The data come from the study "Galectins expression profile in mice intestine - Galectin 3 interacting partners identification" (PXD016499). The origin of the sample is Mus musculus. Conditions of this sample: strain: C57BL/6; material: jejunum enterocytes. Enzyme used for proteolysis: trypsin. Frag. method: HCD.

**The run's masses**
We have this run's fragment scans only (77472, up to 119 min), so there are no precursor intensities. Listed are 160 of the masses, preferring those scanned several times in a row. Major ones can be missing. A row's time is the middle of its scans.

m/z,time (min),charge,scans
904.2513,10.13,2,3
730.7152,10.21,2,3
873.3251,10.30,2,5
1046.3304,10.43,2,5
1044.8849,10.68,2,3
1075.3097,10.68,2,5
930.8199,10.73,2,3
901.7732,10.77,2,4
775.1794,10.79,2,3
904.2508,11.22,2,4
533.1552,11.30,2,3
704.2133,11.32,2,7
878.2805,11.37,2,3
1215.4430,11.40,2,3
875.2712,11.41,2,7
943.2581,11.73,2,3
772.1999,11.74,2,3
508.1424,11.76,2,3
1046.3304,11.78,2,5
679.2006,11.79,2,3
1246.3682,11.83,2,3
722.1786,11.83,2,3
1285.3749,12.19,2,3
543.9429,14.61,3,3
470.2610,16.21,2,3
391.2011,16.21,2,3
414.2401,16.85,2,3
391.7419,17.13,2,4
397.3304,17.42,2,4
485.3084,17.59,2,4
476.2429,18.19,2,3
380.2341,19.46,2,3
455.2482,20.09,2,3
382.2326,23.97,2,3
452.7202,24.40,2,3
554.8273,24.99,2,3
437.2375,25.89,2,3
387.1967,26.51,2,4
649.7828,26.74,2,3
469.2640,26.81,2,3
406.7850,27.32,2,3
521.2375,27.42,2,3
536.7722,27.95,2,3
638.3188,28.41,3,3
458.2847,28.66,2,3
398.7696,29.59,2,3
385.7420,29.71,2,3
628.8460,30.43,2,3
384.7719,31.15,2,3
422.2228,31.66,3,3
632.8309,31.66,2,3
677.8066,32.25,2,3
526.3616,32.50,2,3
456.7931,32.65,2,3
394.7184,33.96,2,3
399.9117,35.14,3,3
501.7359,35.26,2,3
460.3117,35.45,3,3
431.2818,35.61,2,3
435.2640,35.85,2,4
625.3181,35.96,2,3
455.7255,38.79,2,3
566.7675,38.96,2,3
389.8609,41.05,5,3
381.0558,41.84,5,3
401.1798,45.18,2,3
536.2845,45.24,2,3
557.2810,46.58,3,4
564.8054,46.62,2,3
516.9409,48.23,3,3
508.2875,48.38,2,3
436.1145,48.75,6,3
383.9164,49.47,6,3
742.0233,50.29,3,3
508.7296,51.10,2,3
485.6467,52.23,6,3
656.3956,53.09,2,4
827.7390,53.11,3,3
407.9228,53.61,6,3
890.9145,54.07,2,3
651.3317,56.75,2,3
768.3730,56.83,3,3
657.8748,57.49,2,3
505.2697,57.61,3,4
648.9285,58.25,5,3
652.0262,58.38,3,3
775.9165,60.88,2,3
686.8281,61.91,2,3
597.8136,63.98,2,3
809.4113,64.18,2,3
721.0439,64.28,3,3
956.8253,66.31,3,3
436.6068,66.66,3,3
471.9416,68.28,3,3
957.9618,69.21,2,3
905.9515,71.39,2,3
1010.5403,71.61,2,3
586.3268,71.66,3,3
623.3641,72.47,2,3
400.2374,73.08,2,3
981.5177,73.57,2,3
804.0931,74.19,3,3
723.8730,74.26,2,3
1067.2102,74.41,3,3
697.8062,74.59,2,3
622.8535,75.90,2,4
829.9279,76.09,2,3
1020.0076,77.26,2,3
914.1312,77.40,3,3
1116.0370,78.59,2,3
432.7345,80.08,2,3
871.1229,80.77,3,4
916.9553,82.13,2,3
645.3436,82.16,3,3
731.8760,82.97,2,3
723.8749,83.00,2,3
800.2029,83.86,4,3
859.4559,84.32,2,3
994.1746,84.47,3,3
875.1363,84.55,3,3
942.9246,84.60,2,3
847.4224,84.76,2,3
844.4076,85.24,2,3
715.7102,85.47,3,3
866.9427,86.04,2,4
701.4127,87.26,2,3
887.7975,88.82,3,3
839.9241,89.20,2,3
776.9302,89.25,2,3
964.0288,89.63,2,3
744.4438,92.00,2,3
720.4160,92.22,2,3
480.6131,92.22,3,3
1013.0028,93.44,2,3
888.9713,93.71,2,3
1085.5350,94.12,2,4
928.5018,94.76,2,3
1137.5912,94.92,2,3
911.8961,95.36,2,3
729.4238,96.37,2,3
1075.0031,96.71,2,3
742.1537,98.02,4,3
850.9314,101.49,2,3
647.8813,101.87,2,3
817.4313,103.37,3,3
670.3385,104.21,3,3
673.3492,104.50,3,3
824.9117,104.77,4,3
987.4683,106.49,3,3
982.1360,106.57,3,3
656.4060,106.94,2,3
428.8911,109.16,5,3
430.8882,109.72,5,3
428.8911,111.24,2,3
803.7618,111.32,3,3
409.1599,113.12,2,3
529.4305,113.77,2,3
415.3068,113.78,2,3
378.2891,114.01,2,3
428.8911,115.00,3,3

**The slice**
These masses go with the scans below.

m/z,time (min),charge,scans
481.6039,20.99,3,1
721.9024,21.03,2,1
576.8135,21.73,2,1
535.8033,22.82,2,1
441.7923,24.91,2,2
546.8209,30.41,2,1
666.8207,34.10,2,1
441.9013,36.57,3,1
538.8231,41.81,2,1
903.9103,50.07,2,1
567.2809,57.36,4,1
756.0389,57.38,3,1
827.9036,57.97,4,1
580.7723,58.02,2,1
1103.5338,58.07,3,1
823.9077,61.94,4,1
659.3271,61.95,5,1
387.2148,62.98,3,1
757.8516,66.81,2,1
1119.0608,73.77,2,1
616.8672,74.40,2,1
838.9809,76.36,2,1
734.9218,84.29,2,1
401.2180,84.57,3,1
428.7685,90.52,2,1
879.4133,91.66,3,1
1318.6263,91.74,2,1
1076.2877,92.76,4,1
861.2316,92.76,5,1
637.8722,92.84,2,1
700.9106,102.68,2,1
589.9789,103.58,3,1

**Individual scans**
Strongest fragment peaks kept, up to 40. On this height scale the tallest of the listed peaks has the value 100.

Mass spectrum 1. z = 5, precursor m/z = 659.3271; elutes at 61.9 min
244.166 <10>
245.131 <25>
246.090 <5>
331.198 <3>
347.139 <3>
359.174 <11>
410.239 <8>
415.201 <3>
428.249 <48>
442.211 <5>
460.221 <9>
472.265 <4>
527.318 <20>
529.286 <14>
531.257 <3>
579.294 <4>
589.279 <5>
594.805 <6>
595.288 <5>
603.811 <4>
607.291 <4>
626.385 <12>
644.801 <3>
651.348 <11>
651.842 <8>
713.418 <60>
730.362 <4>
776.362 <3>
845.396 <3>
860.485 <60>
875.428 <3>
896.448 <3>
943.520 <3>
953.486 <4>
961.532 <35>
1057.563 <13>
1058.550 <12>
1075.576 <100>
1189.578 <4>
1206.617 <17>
Match: GEGELVRPLSPHEYINNVVTDQDMSLHSR (60%); or another sequence or form (40%)
Ions assigned: 644.801 (y11(2+)), 730.362 (y6), 845.396 (y7), 896.448 (b16(2+)), 953.486 (b17(2+))

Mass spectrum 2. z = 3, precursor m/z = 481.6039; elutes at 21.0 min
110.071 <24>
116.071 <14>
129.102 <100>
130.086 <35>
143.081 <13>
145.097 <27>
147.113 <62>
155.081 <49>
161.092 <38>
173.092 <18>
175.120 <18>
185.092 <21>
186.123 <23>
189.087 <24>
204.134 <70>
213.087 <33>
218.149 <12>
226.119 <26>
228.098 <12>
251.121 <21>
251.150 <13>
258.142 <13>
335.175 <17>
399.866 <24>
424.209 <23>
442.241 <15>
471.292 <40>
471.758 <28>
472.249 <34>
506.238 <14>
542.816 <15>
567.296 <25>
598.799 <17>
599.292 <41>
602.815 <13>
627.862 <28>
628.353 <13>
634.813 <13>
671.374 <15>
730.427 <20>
Match: TSGLGKTHTVGSVAK (90%)
Ions assigned: 110.071 (imm. H), 129.102 (y1-18), 130.086 (y1-17), 147.113 (y1), 161.092 (a2), 189.087 (b2), 218.149 (y2), 228.098 (b3-18), 258.142 (int SGL), 442.241 (b9(2+)), 542.816 (y11(2+)), 627.862 (y13(2+)), 671.374 (y14(2+))

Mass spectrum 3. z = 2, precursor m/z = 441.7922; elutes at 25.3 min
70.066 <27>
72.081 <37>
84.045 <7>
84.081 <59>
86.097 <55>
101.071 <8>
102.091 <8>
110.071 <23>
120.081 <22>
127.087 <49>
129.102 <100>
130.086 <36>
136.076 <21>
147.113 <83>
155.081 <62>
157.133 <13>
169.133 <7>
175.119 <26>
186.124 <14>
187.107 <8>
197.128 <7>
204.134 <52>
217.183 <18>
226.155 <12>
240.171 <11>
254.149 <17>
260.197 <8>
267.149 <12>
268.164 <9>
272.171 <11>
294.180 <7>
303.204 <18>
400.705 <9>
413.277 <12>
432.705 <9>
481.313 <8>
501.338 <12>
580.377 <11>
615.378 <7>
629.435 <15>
Match: GPVKVVVGK (99%)
Ions assigned: 70.066 (imm. P), 72.081 (imm. V), 84.081 (imm. K-17), 127.087 (a2), 129.102 (y1-18), 130.086 (y1-17), 147.113 (y1), 155.081 (b2), 169.133 (int PV-28), 186.124 (y2-18), 187.107 (y2-17), 197.128 (int PV), 204.134 (y2), 226.155 (a3), 254.149 (b3), 303.204 (y3), 413.277 (y8(2+)), 481.313 (b5), 501.338 (y5), 580.377 (b6), 629.435 (y6)

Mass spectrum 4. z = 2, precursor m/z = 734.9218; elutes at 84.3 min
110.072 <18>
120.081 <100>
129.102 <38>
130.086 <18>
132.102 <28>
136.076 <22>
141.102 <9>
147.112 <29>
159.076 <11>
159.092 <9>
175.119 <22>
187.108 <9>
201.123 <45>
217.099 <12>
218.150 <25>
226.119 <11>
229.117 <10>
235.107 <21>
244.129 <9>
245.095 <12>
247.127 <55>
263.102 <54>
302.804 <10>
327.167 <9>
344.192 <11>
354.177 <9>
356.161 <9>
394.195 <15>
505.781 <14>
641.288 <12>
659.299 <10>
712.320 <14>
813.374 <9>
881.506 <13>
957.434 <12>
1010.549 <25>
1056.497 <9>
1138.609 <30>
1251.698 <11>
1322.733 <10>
Match: not identified

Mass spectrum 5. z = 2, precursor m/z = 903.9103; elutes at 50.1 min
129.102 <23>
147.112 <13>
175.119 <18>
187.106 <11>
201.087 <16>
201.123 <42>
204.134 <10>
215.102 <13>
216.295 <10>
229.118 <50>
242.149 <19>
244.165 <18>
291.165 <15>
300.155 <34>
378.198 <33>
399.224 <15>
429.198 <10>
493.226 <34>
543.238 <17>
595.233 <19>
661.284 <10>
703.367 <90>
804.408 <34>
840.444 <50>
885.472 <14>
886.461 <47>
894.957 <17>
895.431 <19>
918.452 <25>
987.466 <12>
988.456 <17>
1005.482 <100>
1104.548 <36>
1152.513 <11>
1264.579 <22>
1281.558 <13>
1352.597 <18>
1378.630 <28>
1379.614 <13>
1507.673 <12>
Match: DLAENC[Carbamidomethyl]VSNTPIDSSGK (99%)
Ions assigned: 129.102 (y1-18), 147.112 (y1), 187.106 (y2-17), 201.087 (int AE), 201.123 (a2), 204.134 (y2), 229.118 (b2), 291.165 (y3), 300.155 (b3), 378.198 (y4), 429.198 (b4), 493.226 (y5), 543.238 (b5), 703.367 (y7), 804.408 (y8), 918.452 (y9), 987.466 (y10-18), 988.456 (y10-17), 1005.482 (y10), 1104.548 (y11), 1264.579 (y12), 1378.630 (y13), 1507.673 (y14)

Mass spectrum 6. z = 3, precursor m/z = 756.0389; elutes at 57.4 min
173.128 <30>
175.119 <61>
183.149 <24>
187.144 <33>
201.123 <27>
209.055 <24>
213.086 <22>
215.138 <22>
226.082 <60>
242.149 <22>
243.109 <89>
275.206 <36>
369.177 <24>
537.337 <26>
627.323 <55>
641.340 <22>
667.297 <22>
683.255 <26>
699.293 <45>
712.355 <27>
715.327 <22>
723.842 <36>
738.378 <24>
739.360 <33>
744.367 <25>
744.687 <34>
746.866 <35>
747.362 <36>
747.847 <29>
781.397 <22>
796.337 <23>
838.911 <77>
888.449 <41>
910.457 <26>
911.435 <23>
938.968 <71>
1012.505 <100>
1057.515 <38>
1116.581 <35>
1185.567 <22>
Match: NQFTVAQYEKFEEDYVKK (99%)
Ions assigned: 173.128 (int TV-28), 201.123 (int TV), 226.082 (b2-17), 243.109 (b2), 275.206 (y2), 537.337 (y4), 739.360 (y11(2+)), 781.397 (y6), 838.911 (y13(2+)), 888.449 (y14(2+)), 910.457 (y7), 938.968 (y15(2+)), 1012.505 (y16(2+)), 1057.515 (y8)

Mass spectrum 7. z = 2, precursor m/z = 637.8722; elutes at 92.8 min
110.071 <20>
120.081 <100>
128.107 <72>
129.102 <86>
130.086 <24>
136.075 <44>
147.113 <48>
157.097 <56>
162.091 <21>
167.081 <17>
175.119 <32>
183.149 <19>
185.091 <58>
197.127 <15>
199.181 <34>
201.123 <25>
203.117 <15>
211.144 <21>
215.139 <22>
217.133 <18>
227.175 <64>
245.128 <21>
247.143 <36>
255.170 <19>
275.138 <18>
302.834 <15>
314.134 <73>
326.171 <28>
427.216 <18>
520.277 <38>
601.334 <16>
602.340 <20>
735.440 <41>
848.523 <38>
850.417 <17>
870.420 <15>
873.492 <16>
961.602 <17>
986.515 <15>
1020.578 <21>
Match: [Acetyl]-AAEILYQLALK (80%); or another sequence or form (20%)
Ions assigned: 129.102 (y1-18), 130.086 (y1-17), 136.075 (imm. Y), 147.113 (y1), 157.097 (a2), 167.081 (b2-18), 185.091 (b2), 314.134 (b3), 427.216 (b4), 735.440 (y6), 848.523 (y7), 961.602 (y8)

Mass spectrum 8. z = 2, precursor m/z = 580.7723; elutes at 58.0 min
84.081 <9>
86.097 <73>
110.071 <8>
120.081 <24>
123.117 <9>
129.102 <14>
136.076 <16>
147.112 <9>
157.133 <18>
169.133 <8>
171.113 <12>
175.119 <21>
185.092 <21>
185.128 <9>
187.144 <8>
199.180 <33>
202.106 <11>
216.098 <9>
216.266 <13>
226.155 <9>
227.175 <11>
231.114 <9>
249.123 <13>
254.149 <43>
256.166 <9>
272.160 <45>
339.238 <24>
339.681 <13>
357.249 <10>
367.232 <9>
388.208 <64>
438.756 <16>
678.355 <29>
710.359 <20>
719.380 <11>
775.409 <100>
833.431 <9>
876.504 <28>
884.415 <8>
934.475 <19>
Match: EFSSPFQYR (90%)
Ions assigned: 120.081 (imm. F), 136.076 (imm. Y), 175.119 (y1), 249.123 (a2), 710.359 (y5), 884.415 (y7)

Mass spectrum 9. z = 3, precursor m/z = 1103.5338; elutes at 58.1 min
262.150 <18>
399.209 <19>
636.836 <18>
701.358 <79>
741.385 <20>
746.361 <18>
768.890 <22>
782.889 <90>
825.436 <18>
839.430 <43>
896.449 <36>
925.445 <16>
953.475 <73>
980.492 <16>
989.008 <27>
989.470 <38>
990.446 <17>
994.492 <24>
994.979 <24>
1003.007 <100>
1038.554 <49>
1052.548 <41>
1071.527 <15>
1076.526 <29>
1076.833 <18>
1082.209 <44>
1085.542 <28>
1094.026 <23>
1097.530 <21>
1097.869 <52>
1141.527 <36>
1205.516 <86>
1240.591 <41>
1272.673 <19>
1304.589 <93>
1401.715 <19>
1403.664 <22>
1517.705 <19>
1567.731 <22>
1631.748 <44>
Match: GEGELVRPLSPHEYINNVVTDQDM[Oxidation]SLHSR (99%)
Ions assigned: 262.150 (y2), 399.209 (y3), 636.836 (b12(2+)), 701.358 (b13(2+)), 741.385 (b7), 746.361 (y6), 782.889 (b14(2+)), 839.430 (b15(2+)), 896.449 (b16(2+)), 925.445 (y8-64), 953.475 (b17(2+)), 994.492 (b18-17(2+)), 1003.007 (b18(2+)), 1038.554 (b10), 1052.548 (b19(2+)), 1097.530 (precursor-18(3+)), 1097.869 (precursor-17(3+)), 1141.527 (y10-64), 1205.516 (y10), 1240.591 (y11-64), 1272.673 (b12), 1304.589 (y11), 1401.715 (b13), 1403.664 (y12), 1517.705 (y13), 1567.731 (b28(2+)), 1631.748 (y14)

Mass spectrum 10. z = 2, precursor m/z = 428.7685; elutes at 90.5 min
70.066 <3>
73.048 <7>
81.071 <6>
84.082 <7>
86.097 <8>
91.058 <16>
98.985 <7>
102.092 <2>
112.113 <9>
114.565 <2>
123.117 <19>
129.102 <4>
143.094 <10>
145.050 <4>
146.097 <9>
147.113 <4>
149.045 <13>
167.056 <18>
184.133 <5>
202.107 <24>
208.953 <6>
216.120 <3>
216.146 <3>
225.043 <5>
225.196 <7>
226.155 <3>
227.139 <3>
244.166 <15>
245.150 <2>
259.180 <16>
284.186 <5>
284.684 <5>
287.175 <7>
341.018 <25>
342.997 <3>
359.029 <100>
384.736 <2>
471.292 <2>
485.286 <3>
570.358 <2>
Match: [Delta:H(2)C(2)]-LFVGGIPK (75%); or another sequence or form (25%)
Ions assigned: 70.066 (imm. P), 84.082 (imm. K-17), 86.097 (imm. L/I), 112.113 (a1), 129.102 (y1-18), 147.113 (y1), 226.155 (y2-18), 227.139 (y2-17), 244.166 (y2), 259.180 (a2), 287.175 (b2), 471.292 (y5), 570.358 (y6)

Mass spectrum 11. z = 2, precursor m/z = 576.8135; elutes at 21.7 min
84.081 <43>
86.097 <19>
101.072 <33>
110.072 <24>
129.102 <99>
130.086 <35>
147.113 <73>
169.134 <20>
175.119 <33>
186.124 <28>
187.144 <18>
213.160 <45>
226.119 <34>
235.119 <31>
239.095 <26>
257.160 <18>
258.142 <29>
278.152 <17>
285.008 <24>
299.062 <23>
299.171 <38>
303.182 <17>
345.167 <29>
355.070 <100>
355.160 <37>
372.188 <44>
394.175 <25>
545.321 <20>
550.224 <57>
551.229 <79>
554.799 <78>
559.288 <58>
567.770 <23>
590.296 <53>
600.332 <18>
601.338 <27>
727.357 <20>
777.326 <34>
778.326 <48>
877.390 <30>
Match: [Delta:H(2)C(2)]-TLGKHPVSC[Carbamidomethyl]K (40%); or another sequence or form (60%)
Ions assigned: 84.081 (imm. K-17), 86.097 (imm. L/I), 110.072 (imm. H), 129.102 (y1-18), 130.086 (y1-17), 147.113 (y1), 213.160 (a2), 394.175 (y3), 545.321 (b5-18), 590.296 (y5), 727.357 (y6)

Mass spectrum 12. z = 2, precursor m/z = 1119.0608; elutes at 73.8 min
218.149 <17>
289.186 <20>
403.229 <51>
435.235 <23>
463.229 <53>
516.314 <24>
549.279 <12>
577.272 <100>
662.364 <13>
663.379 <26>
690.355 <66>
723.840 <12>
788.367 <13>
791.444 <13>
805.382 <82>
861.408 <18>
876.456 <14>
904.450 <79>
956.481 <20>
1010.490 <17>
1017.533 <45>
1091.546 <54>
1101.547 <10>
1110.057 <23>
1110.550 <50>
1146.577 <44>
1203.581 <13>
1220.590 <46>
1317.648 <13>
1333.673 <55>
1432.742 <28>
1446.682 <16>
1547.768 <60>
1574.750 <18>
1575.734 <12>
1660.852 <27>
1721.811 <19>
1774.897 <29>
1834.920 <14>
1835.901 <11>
Match: none found

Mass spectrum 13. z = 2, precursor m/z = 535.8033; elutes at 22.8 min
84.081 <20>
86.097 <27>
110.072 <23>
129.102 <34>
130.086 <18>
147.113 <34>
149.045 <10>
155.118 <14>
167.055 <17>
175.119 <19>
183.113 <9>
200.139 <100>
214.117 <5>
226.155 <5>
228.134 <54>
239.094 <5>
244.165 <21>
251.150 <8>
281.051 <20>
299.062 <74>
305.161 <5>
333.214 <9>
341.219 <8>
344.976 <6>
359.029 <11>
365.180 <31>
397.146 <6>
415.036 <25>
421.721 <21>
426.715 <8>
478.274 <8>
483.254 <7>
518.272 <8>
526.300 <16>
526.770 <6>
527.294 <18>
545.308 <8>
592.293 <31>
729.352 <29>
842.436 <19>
Match: [Delta:H(2)C(2)]-KFKDPNAPK (35%); or another sequence or form (65%)
Ions assigned: 84.081 (imm. K-17), 129.102 (y1-18), 130.086 (y1-17), 147.113 (y1), 155.118 (b1), 226.155 (y2-18), 244.165 (y2), 526.300 (y5), 527.294 (precursor-17(2+)), 545.308 (b4)

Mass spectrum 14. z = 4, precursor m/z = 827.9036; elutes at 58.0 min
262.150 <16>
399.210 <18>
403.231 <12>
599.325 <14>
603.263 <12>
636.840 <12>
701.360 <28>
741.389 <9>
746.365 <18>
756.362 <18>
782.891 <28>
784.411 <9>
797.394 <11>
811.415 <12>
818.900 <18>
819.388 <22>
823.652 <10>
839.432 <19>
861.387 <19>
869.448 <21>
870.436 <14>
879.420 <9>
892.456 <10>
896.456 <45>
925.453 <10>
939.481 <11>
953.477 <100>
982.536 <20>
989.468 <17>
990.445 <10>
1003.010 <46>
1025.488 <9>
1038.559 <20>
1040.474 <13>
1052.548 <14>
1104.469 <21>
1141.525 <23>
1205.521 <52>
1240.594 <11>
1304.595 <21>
Same neutral mass as scan 9, in a different charge state and at about the same time. Shared peaks include scan 9's b17(2+), b18(2+), b19(2+), y2, y3, y6, y10 and y11.
Match: GEGELVRPLSPHEYINNVVTDQDM[Oxidation]SLHSR (99%)
Ions assigned: 262.150 (y2), 399.210 (y3), 599.325 (y5), 603.263 (y10(2+)), 636.840 (b12(2+)), 701.360 (b13(2+)), 741.389 (b7), 746.365 (y6), 782.891 (b14(2+)), 797.394 (y7-64), 823.652 (precursor-17(4+)), 839.432 (b15(2+)), 861.387 (y7), 896.456 (b16(2+)), 925.453 (y8-64), 953.477 (b17(2+)), 1003.010 (b18(2+)), 1038.559 (b10), 1040.474 (y9-64), 1052.548 (b19(2+)), 1104.469 (y9), 1141.525 (y10-64), 1205.521 (y10), 1240.594 (y11-64), 1304.595 (y11)

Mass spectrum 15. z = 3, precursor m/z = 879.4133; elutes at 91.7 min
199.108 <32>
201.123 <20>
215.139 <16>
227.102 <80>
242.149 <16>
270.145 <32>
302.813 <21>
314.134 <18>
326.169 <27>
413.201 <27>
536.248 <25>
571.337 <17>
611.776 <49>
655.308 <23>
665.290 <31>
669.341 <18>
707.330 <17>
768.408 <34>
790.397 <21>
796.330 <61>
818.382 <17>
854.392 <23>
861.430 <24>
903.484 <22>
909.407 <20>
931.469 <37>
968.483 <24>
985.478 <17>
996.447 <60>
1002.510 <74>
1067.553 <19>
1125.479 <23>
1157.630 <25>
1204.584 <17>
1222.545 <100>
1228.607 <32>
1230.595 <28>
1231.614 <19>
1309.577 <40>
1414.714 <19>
Match: LGPC[Carbamidomethyl]LQVYAPEVSPESIMEC[Carbamidomethyl]ATGK (90%)
Ions assigned: 199.108 (int PE-28), 201.123 (int SI), 227.102 (int PE), 242.149 (int LQ), 314.134 (int SPE), 326.169 (int PEV), 413.201 (int PEVS), 536.248 (y5), 611.776 (y11(2+)), 665.290 (y6), 669.341 (b6), 768.408 (b7), 796.330 (y7), 909.407 (y8), 931.469 (b8), 985.478 (b9-17), 996.447 (y9), 1002.510 (b9), 1125.479 (y10), 1222.545 (y11), 1228.607 (b11), 1309.577 (y12), 1414.714 (b13)

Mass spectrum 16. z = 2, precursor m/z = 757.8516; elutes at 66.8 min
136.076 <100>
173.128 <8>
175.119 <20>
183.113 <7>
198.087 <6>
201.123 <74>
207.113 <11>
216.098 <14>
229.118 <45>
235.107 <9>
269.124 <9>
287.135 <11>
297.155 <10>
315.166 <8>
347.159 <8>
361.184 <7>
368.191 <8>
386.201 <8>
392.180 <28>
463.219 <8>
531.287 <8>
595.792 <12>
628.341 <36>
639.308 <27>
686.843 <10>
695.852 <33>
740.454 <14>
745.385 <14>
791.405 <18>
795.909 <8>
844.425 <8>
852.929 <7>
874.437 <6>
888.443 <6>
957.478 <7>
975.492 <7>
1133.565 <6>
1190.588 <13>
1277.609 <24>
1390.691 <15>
Match: QFLDFGSVNAC[Carbamidomethyl]EK (55%); or another sequence or form (45%)
Ions assigned: -

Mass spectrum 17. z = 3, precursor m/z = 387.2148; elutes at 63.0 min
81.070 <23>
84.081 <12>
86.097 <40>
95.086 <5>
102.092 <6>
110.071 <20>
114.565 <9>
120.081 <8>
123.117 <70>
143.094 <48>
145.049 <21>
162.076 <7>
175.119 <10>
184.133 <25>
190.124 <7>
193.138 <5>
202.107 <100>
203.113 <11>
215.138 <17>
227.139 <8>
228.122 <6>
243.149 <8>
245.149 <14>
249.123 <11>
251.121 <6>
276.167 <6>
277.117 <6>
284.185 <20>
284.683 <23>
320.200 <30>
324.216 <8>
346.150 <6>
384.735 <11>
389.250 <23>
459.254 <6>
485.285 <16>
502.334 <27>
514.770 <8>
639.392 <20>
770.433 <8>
Match: LEFMHILTR (99%)
Ions assigned: 86.097 (imm. L/I), 110.071 (imm. H), 120.081 (imm. F), 175.119 (y1), 215.138 (a2), 276.167 (y2), 320.200 (y5(2+)), 389.250 (y3), 459.254 (y7(2+)), 502.334 (y4), 514.770 (y8-18(2+)), 639.392 (y5), 770.433 (y6)

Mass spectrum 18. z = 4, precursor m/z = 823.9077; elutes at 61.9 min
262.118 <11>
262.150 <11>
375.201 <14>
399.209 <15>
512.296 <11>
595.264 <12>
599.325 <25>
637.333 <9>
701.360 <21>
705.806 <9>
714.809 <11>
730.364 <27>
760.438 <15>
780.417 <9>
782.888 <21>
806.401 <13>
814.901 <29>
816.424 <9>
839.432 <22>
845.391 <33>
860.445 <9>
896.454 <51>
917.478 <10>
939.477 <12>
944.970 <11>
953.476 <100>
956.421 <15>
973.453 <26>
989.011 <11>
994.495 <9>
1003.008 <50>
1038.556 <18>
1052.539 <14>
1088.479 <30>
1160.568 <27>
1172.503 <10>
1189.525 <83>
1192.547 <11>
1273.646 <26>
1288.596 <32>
Compared with scan 9, the neutral mass is about 15.98 Da lighter. Recurring here: that scan's b14(2+), b15(2+), b16(2+), b17(2+), b18(2+), b19(2+), y2 and y3. Moved by the same mass: scan 9's y10 to 1189.525, y11 to 1288.596.
Match: GEGELVRPLSPHEYINNVVTDQDMSLHSR (99%)
Ions assigned: 262.150 (y2), 399.209 (y3), 512.296 (y4), 595.264 (y10(2+)), 599.325 (y5), 701.360 (b13(2+)), 730.364 (y6), 782.888 (b14(2+)), 839.432 (b15(2+)), 845.391 (y7), 896.454 (b16(2+)), 944.970 (b17-17(2+)), 953.476 (b17(2+)), 956.421 (y8-17), 973.453 (y8), 994.495 (b18-17(2+)), 1003.008 (b18(2+)), 1038.556 (b10), 1052.539 (b19(2+)), 1088.479 (y9), 1172.503 (y10-17), 1189.525 (y10), 1288.596 (y11)

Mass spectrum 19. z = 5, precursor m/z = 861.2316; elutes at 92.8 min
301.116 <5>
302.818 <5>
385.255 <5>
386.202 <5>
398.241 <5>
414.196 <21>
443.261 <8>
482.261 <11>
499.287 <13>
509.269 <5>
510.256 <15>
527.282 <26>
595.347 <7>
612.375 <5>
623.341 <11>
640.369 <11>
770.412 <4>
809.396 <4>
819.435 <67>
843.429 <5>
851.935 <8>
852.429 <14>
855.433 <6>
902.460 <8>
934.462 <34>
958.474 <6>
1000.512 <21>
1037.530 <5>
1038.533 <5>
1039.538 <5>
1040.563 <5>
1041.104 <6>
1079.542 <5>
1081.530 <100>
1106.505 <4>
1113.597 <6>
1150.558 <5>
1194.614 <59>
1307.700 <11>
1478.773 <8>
Match: HPQELMASKDFHPVPSIIGINNDEYGWILPTIMDPAQK (60%); or another sequence or form (40%)
Ions assigned: 443.261 (y4), 809.396 (b14(2+)), 1000.512 (y9), 1113.597 (y10)
Probable second peptide in the scan: IEGNLIFDPSSYLPR (2+), giving 385.255 (y3), 414.196 (b4), 527.282 (b5), 640.369 (b6), 819.435 (y7), 902.460 (b8), 934.462 (y8), 1081.530 (y9), 1194.614 (y10), 1307.700 (y11), 1478.773 (y13)

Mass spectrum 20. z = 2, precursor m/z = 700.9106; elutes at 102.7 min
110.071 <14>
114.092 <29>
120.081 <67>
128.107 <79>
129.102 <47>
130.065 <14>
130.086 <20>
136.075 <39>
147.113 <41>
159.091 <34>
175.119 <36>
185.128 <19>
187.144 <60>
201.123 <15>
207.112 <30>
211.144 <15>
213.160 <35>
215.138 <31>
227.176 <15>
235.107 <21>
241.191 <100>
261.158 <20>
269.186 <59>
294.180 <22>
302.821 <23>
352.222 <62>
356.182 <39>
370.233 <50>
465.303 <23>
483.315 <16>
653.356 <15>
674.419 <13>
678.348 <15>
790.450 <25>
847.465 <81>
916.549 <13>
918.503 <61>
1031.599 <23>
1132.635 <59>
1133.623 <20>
Match: [Acetyl]-IITLAGPTNAIFK (85%); or another sequence or form (15%)
Ions assigned: 120.081 (imm. F), 128.107 (a1), 129.102 (y1-18), 130.086 (y1-17), 147.113 (y1), 185.128 (int LA), 187.144 (int IT-28), 215.138 (int IT), 241.191 (a2), 261.158 (int IF), 269.186 (b2), 294.180 (y2), 352.222 (b3-18), 370.233 (b3), 465.303 (b4-18), 483.315 (b4), 790.450 (y7), 847.465 (y8), 918.503 (y9), 1031.599 (y10), 1132.635 (y11)

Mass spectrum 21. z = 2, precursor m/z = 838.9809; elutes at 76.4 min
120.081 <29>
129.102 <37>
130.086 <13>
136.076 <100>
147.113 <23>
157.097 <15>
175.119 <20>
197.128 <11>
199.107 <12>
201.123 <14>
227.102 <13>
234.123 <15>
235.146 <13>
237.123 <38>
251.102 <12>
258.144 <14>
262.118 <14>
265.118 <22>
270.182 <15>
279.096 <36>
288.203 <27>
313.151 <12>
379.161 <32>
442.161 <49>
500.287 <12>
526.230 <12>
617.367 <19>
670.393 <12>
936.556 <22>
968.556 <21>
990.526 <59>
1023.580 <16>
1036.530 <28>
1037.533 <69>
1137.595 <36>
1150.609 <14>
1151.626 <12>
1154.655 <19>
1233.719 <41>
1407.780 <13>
Match: GVLSSPLSPLHLLSEK (90%)
Ions assigned: 129.102 (a2), 130.086 (y1-17), 147.113 (y1), 157.097 (b2), 258.144 (y2-18), 270.182 (b3), 617.367 (y11(2+)), 936.556 (y8), 1023.580 (y9), 1233.719 (y11), 1407.780 (y13)

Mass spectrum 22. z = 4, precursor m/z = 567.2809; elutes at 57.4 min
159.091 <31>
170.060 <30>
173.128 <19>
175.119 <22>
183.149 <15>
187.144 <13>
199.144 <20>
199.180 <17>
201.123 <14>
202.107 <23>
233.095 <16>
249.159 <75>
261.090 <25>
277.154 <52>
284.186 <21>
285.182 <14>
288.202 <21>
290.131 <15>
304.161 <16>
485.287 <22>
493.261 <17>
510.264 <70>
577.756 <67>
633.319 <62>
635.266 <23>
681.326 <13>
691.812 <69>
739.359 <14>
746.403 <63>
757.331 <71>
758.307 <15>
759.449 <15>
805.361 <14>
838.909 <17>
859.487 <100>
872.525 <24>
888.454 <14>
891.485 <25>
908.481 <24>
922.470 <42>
The same neutral mass as scan 6, at another charge and at about the same time. Recurring here: scan 6's y11(2+), y13(2+) and y14(2+).
Match: NQFTVAQYEKFEEDYVKK (60%); or another sequence or form (40%)
Ions assigned: 304.161 (y7(3+)), 739.359 (y11(2+)), 838.909 (y13(2+)), 888.454 (y14(2+))

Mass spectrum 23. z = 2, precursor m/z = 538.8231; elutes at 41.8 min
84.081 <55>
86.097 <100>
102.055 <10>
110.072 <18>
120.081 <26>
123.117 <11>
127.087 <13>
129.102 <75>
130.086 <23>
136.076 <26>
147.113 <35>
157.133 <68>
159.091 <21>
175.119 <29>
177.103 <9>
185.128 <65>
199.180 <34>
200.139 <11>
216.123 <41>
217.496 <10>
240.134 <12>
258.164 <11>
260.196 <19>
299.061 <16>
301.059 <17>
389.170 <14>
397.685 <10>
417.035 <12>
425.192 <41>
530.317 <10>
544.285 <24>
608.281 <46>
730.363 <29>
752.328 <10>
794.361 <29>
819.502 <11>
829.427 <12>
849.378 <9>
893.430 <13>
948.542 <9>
Match: KETMTLILK (98%)
Ions assigned: 84.081 (imm. K-17), 86.097 (imm. L/I), 102.055 (imm. E), 129.102 (y1-18), 130.086 (y1-17), 147.113 (y1), 240.134 (b2-18), 260.196 (y2), 530.317 (precursor-17(2+)), 819.502 (y7), 948.542 (y8)

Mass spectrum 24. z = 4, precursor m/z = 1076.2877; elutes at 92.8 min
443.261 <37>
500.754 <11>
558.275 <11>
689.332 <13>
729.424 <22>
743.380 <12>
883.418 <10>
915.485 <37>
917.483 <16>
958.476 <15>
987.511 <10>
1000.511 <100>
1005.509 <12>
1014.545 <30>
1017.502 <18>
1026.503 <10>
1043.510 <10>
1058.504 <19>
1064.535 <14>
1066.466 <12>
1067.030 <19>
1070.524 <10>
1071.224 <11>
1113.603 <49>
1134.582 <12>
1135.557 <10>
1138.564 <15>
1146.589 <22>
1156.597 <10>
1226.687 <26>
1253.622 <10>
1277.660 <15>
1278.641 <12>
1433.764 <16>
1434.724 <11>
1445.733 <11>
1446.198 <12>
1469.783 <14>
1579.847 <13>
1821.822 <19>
Match: HPQELMASKDFHPVPSIIGINNDEYGWILPTIMDPAQK (60%); or another sequence or form (40%)
Ions assigned: 443.261 (y4), 500.754 (y9(2+)), 689.332 (y6), 1000.511 (y9), 1005.509 (b18-18(2+)), 1113.603 (y10), 1156.597 (b21(2+)), 1226.687 (y11), 1434.724 (precursor(3+)), 1469.783 (y13)

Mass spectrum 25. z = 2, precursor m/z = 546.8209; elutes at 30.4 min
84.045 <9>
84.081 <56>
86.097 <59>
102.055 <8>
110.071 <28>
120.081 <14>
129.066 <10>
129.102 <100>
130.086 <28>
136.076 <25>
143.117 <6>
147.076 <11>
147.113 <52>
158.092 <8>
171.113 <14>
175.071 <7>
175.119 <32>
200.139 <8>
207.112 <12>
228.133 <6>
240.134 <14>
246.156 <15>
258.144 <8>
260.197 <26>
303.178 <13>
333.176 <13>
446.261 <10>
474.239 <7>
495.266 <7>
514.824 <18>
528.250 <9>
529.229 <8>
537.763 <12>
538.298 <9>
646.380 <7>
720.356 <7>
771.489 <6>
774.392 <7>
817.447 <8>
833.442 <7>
Match: KETM[Oxidation]TLILK (99%)
Ions assigned: 84.045 (imm. E-18), 84.081 (imm. K-17), 86.097 (imm. L/I), 102.055 (imm. E), 129.102 (y1-18), 130.086 (y1-17), 147.113 (y1), 240.134 (b2-18), 258.144 (b2), 260.197 (y2), 514.824 (precursor-64(2+)), 720.356 (b6), 833.442 (b7)

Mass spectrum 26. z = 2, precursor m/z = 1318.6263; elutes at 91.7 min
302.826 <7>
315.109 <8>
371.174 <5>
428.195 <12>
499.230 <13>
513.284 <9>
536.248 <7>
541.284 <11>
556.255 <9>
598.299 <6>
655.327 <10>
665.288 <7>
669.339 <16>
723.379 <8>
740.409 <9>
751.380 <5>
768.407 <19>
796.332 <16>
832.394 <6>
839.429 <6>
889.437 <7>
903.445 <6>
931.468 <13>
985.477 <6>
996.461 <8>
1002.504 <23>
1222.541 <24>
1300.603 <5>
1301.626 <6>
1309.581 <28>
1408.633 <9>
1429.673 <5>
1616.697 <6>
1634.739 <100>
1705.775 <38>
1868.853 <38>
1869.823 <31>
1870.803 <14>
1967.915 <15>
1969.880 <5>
The same neutral mass as scan 15, at another charge and at about the same time. Recurring here: scan 15's b8, b9, y5, y6, y7, y9, y11 and y12.
Match: LGPC[Carbamidomethyl]LQVYAPEVSPESIMEC[Carbamidomethyl]ATGK (99%)
Ions assigned: 315.109 (int GPC[Carbamidomethyl]), 371.174 (int PC[Carbamidomethyl]L), 428.195 (b4), 499.230 (int PC[Carbamidomethyl]LQ), 513.284 (a5), 536.248 (y5), 541.284 (b5), 598.299 (int PC[Carbamidomethyl]LQV), 665.288 (y6), 669.339 (b6), 740.409 (a7), 751.380 (b7-17), 768.407 (b7), 796.332 (y7), 931.468 (b8), 985.477 (b9-17), 996.461 (y9), 1002.504 (b9), 1222.541 (y11), 1309.581 (y12), 1408.633 (y13), 1634.739 (y15), 1705.775 (y16), 1868.853 (y17), 1967.915 (y18)

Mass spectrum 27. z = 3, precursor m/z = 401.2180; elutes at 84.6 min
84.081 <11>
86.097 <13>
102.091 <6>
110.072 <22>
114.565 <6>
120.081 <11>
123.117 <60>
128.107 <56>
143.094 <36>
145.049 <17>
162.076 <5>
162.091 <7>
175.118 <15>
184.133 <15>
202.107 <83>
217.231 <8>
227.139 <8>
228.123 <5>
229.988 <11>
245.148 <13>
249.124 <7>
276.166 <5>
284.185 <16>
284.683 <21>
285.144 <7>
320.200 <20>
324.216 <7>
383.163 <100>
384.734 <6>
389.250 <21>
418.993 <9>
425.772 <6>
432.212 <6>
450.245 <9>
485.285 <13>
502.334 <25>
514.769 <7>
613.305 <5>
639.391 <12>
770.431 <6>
Relative to scan 17, the neutral mass is about 42.01 Da heavier. The peaks in common include scan 17's y1, y2, y3, y4, y5, y5(2+) and y6.
Match: [Acetyl]-LEFMHILTR (85%); or another sequence or form (15%)
Ions assigned: 86.097 (imm. L/I), 110.072 (imm. H), 120.081 (imm. F), 128.107 (a1), 175.118 (y1), 276.166 (y2), 285.144 (b2), 320.200 (y5(2+)), 389.250 (y3), 432.212 (b3), 450.245 (y7-18(2+)), 502.334 (y4), 514.769 (y8-18(2+)), 639.391 (y5), 770.431 (y6)

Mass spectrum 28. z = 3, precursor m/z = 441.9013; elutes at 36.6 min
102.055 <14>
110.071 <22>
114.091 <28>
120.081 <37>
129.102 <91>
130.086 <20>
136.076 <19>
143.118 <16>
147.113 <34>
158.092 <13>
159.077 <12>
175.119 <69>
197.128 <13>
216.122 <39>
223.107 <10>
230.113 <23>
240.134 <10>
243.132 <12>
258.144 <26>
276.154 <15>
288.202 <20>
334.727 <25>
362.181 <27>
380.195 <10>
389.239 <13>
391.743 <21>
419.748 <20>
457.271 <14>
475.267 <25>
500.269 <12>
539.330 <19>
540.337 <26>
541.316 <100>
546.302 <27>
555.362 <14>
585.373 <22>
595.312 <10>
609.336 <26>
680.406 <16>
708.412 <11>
Match: ELHLAENQIEK (99%)
Ions assigned: 102.055 (a1), 110.071 (imm. H), 129.102 (y1-18), 130.086 (y1-17), 147.113 (y1), 243.132 (b2), 258.144 (y2-18), 276.154 (y2), 362.181 (b3-18), 380.195 (b3), 389.239 (y3), 475.267 (b4-18), 500.269 (y4-17), 546.302 (b5-18)

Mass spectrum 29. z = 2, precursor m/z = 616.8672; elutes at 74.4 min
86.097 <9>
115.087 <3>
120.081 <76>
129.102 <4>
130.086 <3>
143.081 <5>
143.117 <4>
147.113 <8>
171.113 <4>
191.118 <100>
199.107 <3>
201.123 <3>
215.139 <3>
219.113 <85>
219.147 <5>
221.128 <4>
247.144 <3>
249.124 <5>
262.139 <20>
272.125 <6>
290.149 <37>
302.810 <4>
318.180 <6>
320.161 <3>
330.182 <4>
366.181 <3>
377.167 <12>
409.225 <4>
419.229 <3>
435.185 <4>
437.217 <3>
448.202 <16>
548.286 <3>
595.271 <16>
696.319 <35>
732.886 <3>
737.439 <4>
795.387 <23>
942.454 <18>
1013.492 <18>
Match: AAEILYQLALK (90%)
Ions assigned: 86.097 (imm. L/I), 115.087 (a2), 129.102 (y1-18), 130.086 (y1-17), 143.081 (b2), 147.113 (y1), 272.125 (b3)
Probable second peptide in the scan: AFAFVTFADDK (2+), giving 219.113 (b2), 262.139 (y2), 290.149 (b3), 377.167 (y3), 437.217 (b4), 448.202 (y4), 595.271 (y5), 696.319 (y6), 795.387 (y7), 942.454 (y8), 1013.492 (y9)

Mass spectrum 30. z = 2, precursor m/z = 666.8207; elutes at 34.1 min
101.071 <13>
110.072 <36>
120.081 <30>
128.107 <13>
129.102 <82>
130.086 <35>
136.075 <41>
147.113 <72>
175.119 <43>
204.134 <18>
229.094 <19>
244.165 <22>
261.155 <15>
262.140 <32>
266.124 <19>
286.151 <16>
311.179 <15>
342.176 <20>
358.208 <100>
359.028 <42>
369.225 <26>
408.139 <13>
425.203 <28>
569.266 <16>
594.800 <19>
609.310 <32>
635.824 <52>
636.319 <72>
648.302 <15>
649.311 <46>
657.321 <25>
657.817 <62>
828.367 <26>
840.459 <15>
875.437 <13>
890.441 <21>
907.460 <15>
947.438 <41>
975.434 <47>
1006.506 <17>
Match: REPGEVC[Carbamidomethyl]FPGGK (99%)
Ions assigned: 120.081 (imm. F), 129.102 (y1-18), 130.086 (y1-17), 147.113 (y1), 204.134 (y2), 261.155 (y3), 286.151 (b2), 358.208 (y4), 569.266 (b5), 657.817 (precursor-18(2+)), 828.367 (b7), 947.438 (a8), 975.434 (b8)

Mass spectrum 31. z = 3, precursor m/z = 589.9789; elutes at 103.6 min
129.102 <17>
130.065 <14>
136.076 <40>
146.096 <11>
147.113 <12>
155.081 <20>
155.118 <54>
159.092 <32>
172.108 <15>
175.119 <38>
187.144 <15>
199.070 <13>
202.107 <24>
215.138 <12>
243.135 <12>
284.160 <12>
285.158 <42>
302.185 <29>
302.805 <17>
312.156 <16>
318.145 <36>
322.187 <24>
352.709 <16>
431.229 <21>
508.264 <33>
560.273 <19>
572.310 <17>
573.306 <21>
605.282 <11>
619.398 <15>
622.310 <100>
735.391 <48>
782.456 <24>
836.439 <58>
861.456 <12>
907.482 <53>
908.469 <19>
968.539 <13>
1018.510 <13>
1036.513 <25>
Match: [Delta:H(2)C(2)]-FKPGYLEATLNWFR (80%); or another sequence or form (20%)
Ions assigned: 136.076 (imm. Y), 146.096 (a1), 155.081 (int PG), 159.092 (imm. W), 175.119 (y1), 187.144 (int TL-28), 215.138 (int TL), 243.135 (int LE), 285.158 (b2-17), 302.185 (b2), 318.145 (int PGY), 322.187 (y2), 431.229 (b7(2+)), 508.264 (y3), 560.273 (int PGYLE), 605.282 (y4-17), 622.310 (y4), 735.391 (y5), 836.439 (y6), 861.456 (b7), 907.482 (y7), 1018.510 (y8-18), 1036.513 (y8)

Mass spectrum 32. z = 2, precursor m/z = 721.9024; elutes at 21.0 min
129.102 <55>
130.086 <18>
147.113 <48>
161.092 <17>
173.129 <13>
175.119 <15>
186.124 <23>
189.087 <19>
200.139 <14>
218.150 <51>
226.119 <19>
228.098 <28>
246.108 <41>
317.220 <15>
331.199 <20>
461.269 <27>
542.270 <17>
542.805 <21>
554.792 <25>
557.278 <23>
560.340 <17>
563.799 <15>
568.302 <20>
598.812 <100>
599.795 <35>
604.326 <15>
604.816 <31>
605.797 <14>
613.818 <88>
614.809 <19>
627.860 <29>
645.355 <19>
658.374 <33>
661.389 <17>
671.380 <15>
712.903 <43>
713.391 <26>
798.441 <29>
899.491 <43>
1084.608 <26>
The same neutral mass as scan 2, at another charge and at about the same time. The peaks in common include scan 2's b2, y1, y2, y11(2+), y13(2+) and y14(2+).
Match: TSGLGKTHTVGSVAK (99%)
Ions assigned: 129.102 (y1-18), 130.086 (y1-17), 147.113 (y1), 161.092 (a2), 186.124 (int GK), 189.087 (b2), 200.139 (y2-18), 218.150 (y2), 228.098 (b3-18), 246.108 (b3), 317.220 (y3), 331.199 (y7(2+)), 461.269 (y5), 542.805 (y11(2+)), 554.792 (b12-18(2+)), 560.340 (y6), 563.799 (b12(2+)), 604.326 (b13-18(2+)), 604.816 (b13-17(2+)), 627.860 (y13(2+)), 645.355 (b7), 661.389 (y7), 671.380 (y14(2+)), 712.903 (precursor-18(2+)), 713.391 (precursor-17(2+)), 798.441 (y8), 899.491 (y9), 1084.608 (y11)

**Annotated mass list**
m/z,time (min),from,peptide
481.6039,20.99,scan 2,TSGLGKTHTVGSVAK
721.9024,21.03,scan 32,TSGLGKTHTVGSVAK
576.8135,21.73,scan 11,[Delta:H(2)C(2)]-TLGKHPVSC[Carbamidomethyl]K (only a guess)
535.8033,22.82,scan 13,[Delta:H(2)C(2)]-KFKDPNAPK (only a guess)
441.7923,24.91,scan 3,GPVKVVVGK
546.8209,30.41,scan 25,KETM[Oxidation]TLILK
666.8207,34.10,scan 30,REPGEVC[Carbamidomethyl]FPGGK
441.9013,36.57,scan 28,ELHLAENQIEK
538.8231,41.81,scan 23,KETMTLILK
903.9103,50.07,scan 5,DLAENC[Carbamidomethyl]VSNTPIDSSGK
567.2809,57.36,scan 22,NQFTVAQYEKFEEDYVKK (uncertain)
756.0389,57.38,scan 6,NQFTVAQYEKFEEDYVKK
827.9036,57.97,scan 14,GEGELVRPLSPHEYINNVVTDQDM[Oxidation]SLHSR
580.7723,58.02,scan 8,EFSSPFQYR
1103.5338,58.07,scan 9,GEGELVRPLSPHEYINNVVTDQDM[Oxidation]SLHSR
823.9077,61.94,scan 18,GEGELVRPLSPHEYINNVVTDQDMSLHSR
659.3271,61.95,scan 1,GEGELVRPLSPHEYINNVVTDQDMSLHSR (uncertain)
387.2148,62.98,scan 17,LEFMHILTR
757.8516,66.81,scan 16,QFLDFGSVNAC[Carbamidomethyl]EK (uncertain)
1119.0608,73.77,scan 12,unassigned
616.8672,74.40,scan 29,AAEILYQLALK
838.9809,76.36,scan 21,GVLSSPLSPLHLLSEK
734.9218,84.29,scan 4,unassigned
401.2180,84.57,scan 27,[Acetyl]-LEFMHILTR
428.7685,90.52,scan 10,[Delta:H(2)C(2)]-LFVGGIPK (uncertain)
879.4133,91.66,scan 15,LGPC[Carbamidomethyl]LQVYAPEVSPESIMEC[Carbamidomethyl]ATGK
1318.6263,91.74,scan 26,LGPC[Carbamidomethyl]LQVYAPEVSPESIMEC[Carbamidomethyl]ATGK
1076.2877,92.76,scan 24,HPQELMASKDFHPVPSIIGINNDEYGWILPTIMDPAQK (uncertain)
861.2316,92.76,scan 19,HPQELMASKDFHPVPSIIGINNDEYGWILPTIMDPAQK (uncertain)
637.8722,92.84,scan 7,[Acetyl]-AAEILYQLALK (uncertain)
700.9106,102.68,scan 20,[Acetyl]-IITLAGPTNAIFK
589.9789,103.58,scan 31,[Delta:H(2)C(2)]-FKPGYLEATLNWFR (uncertain)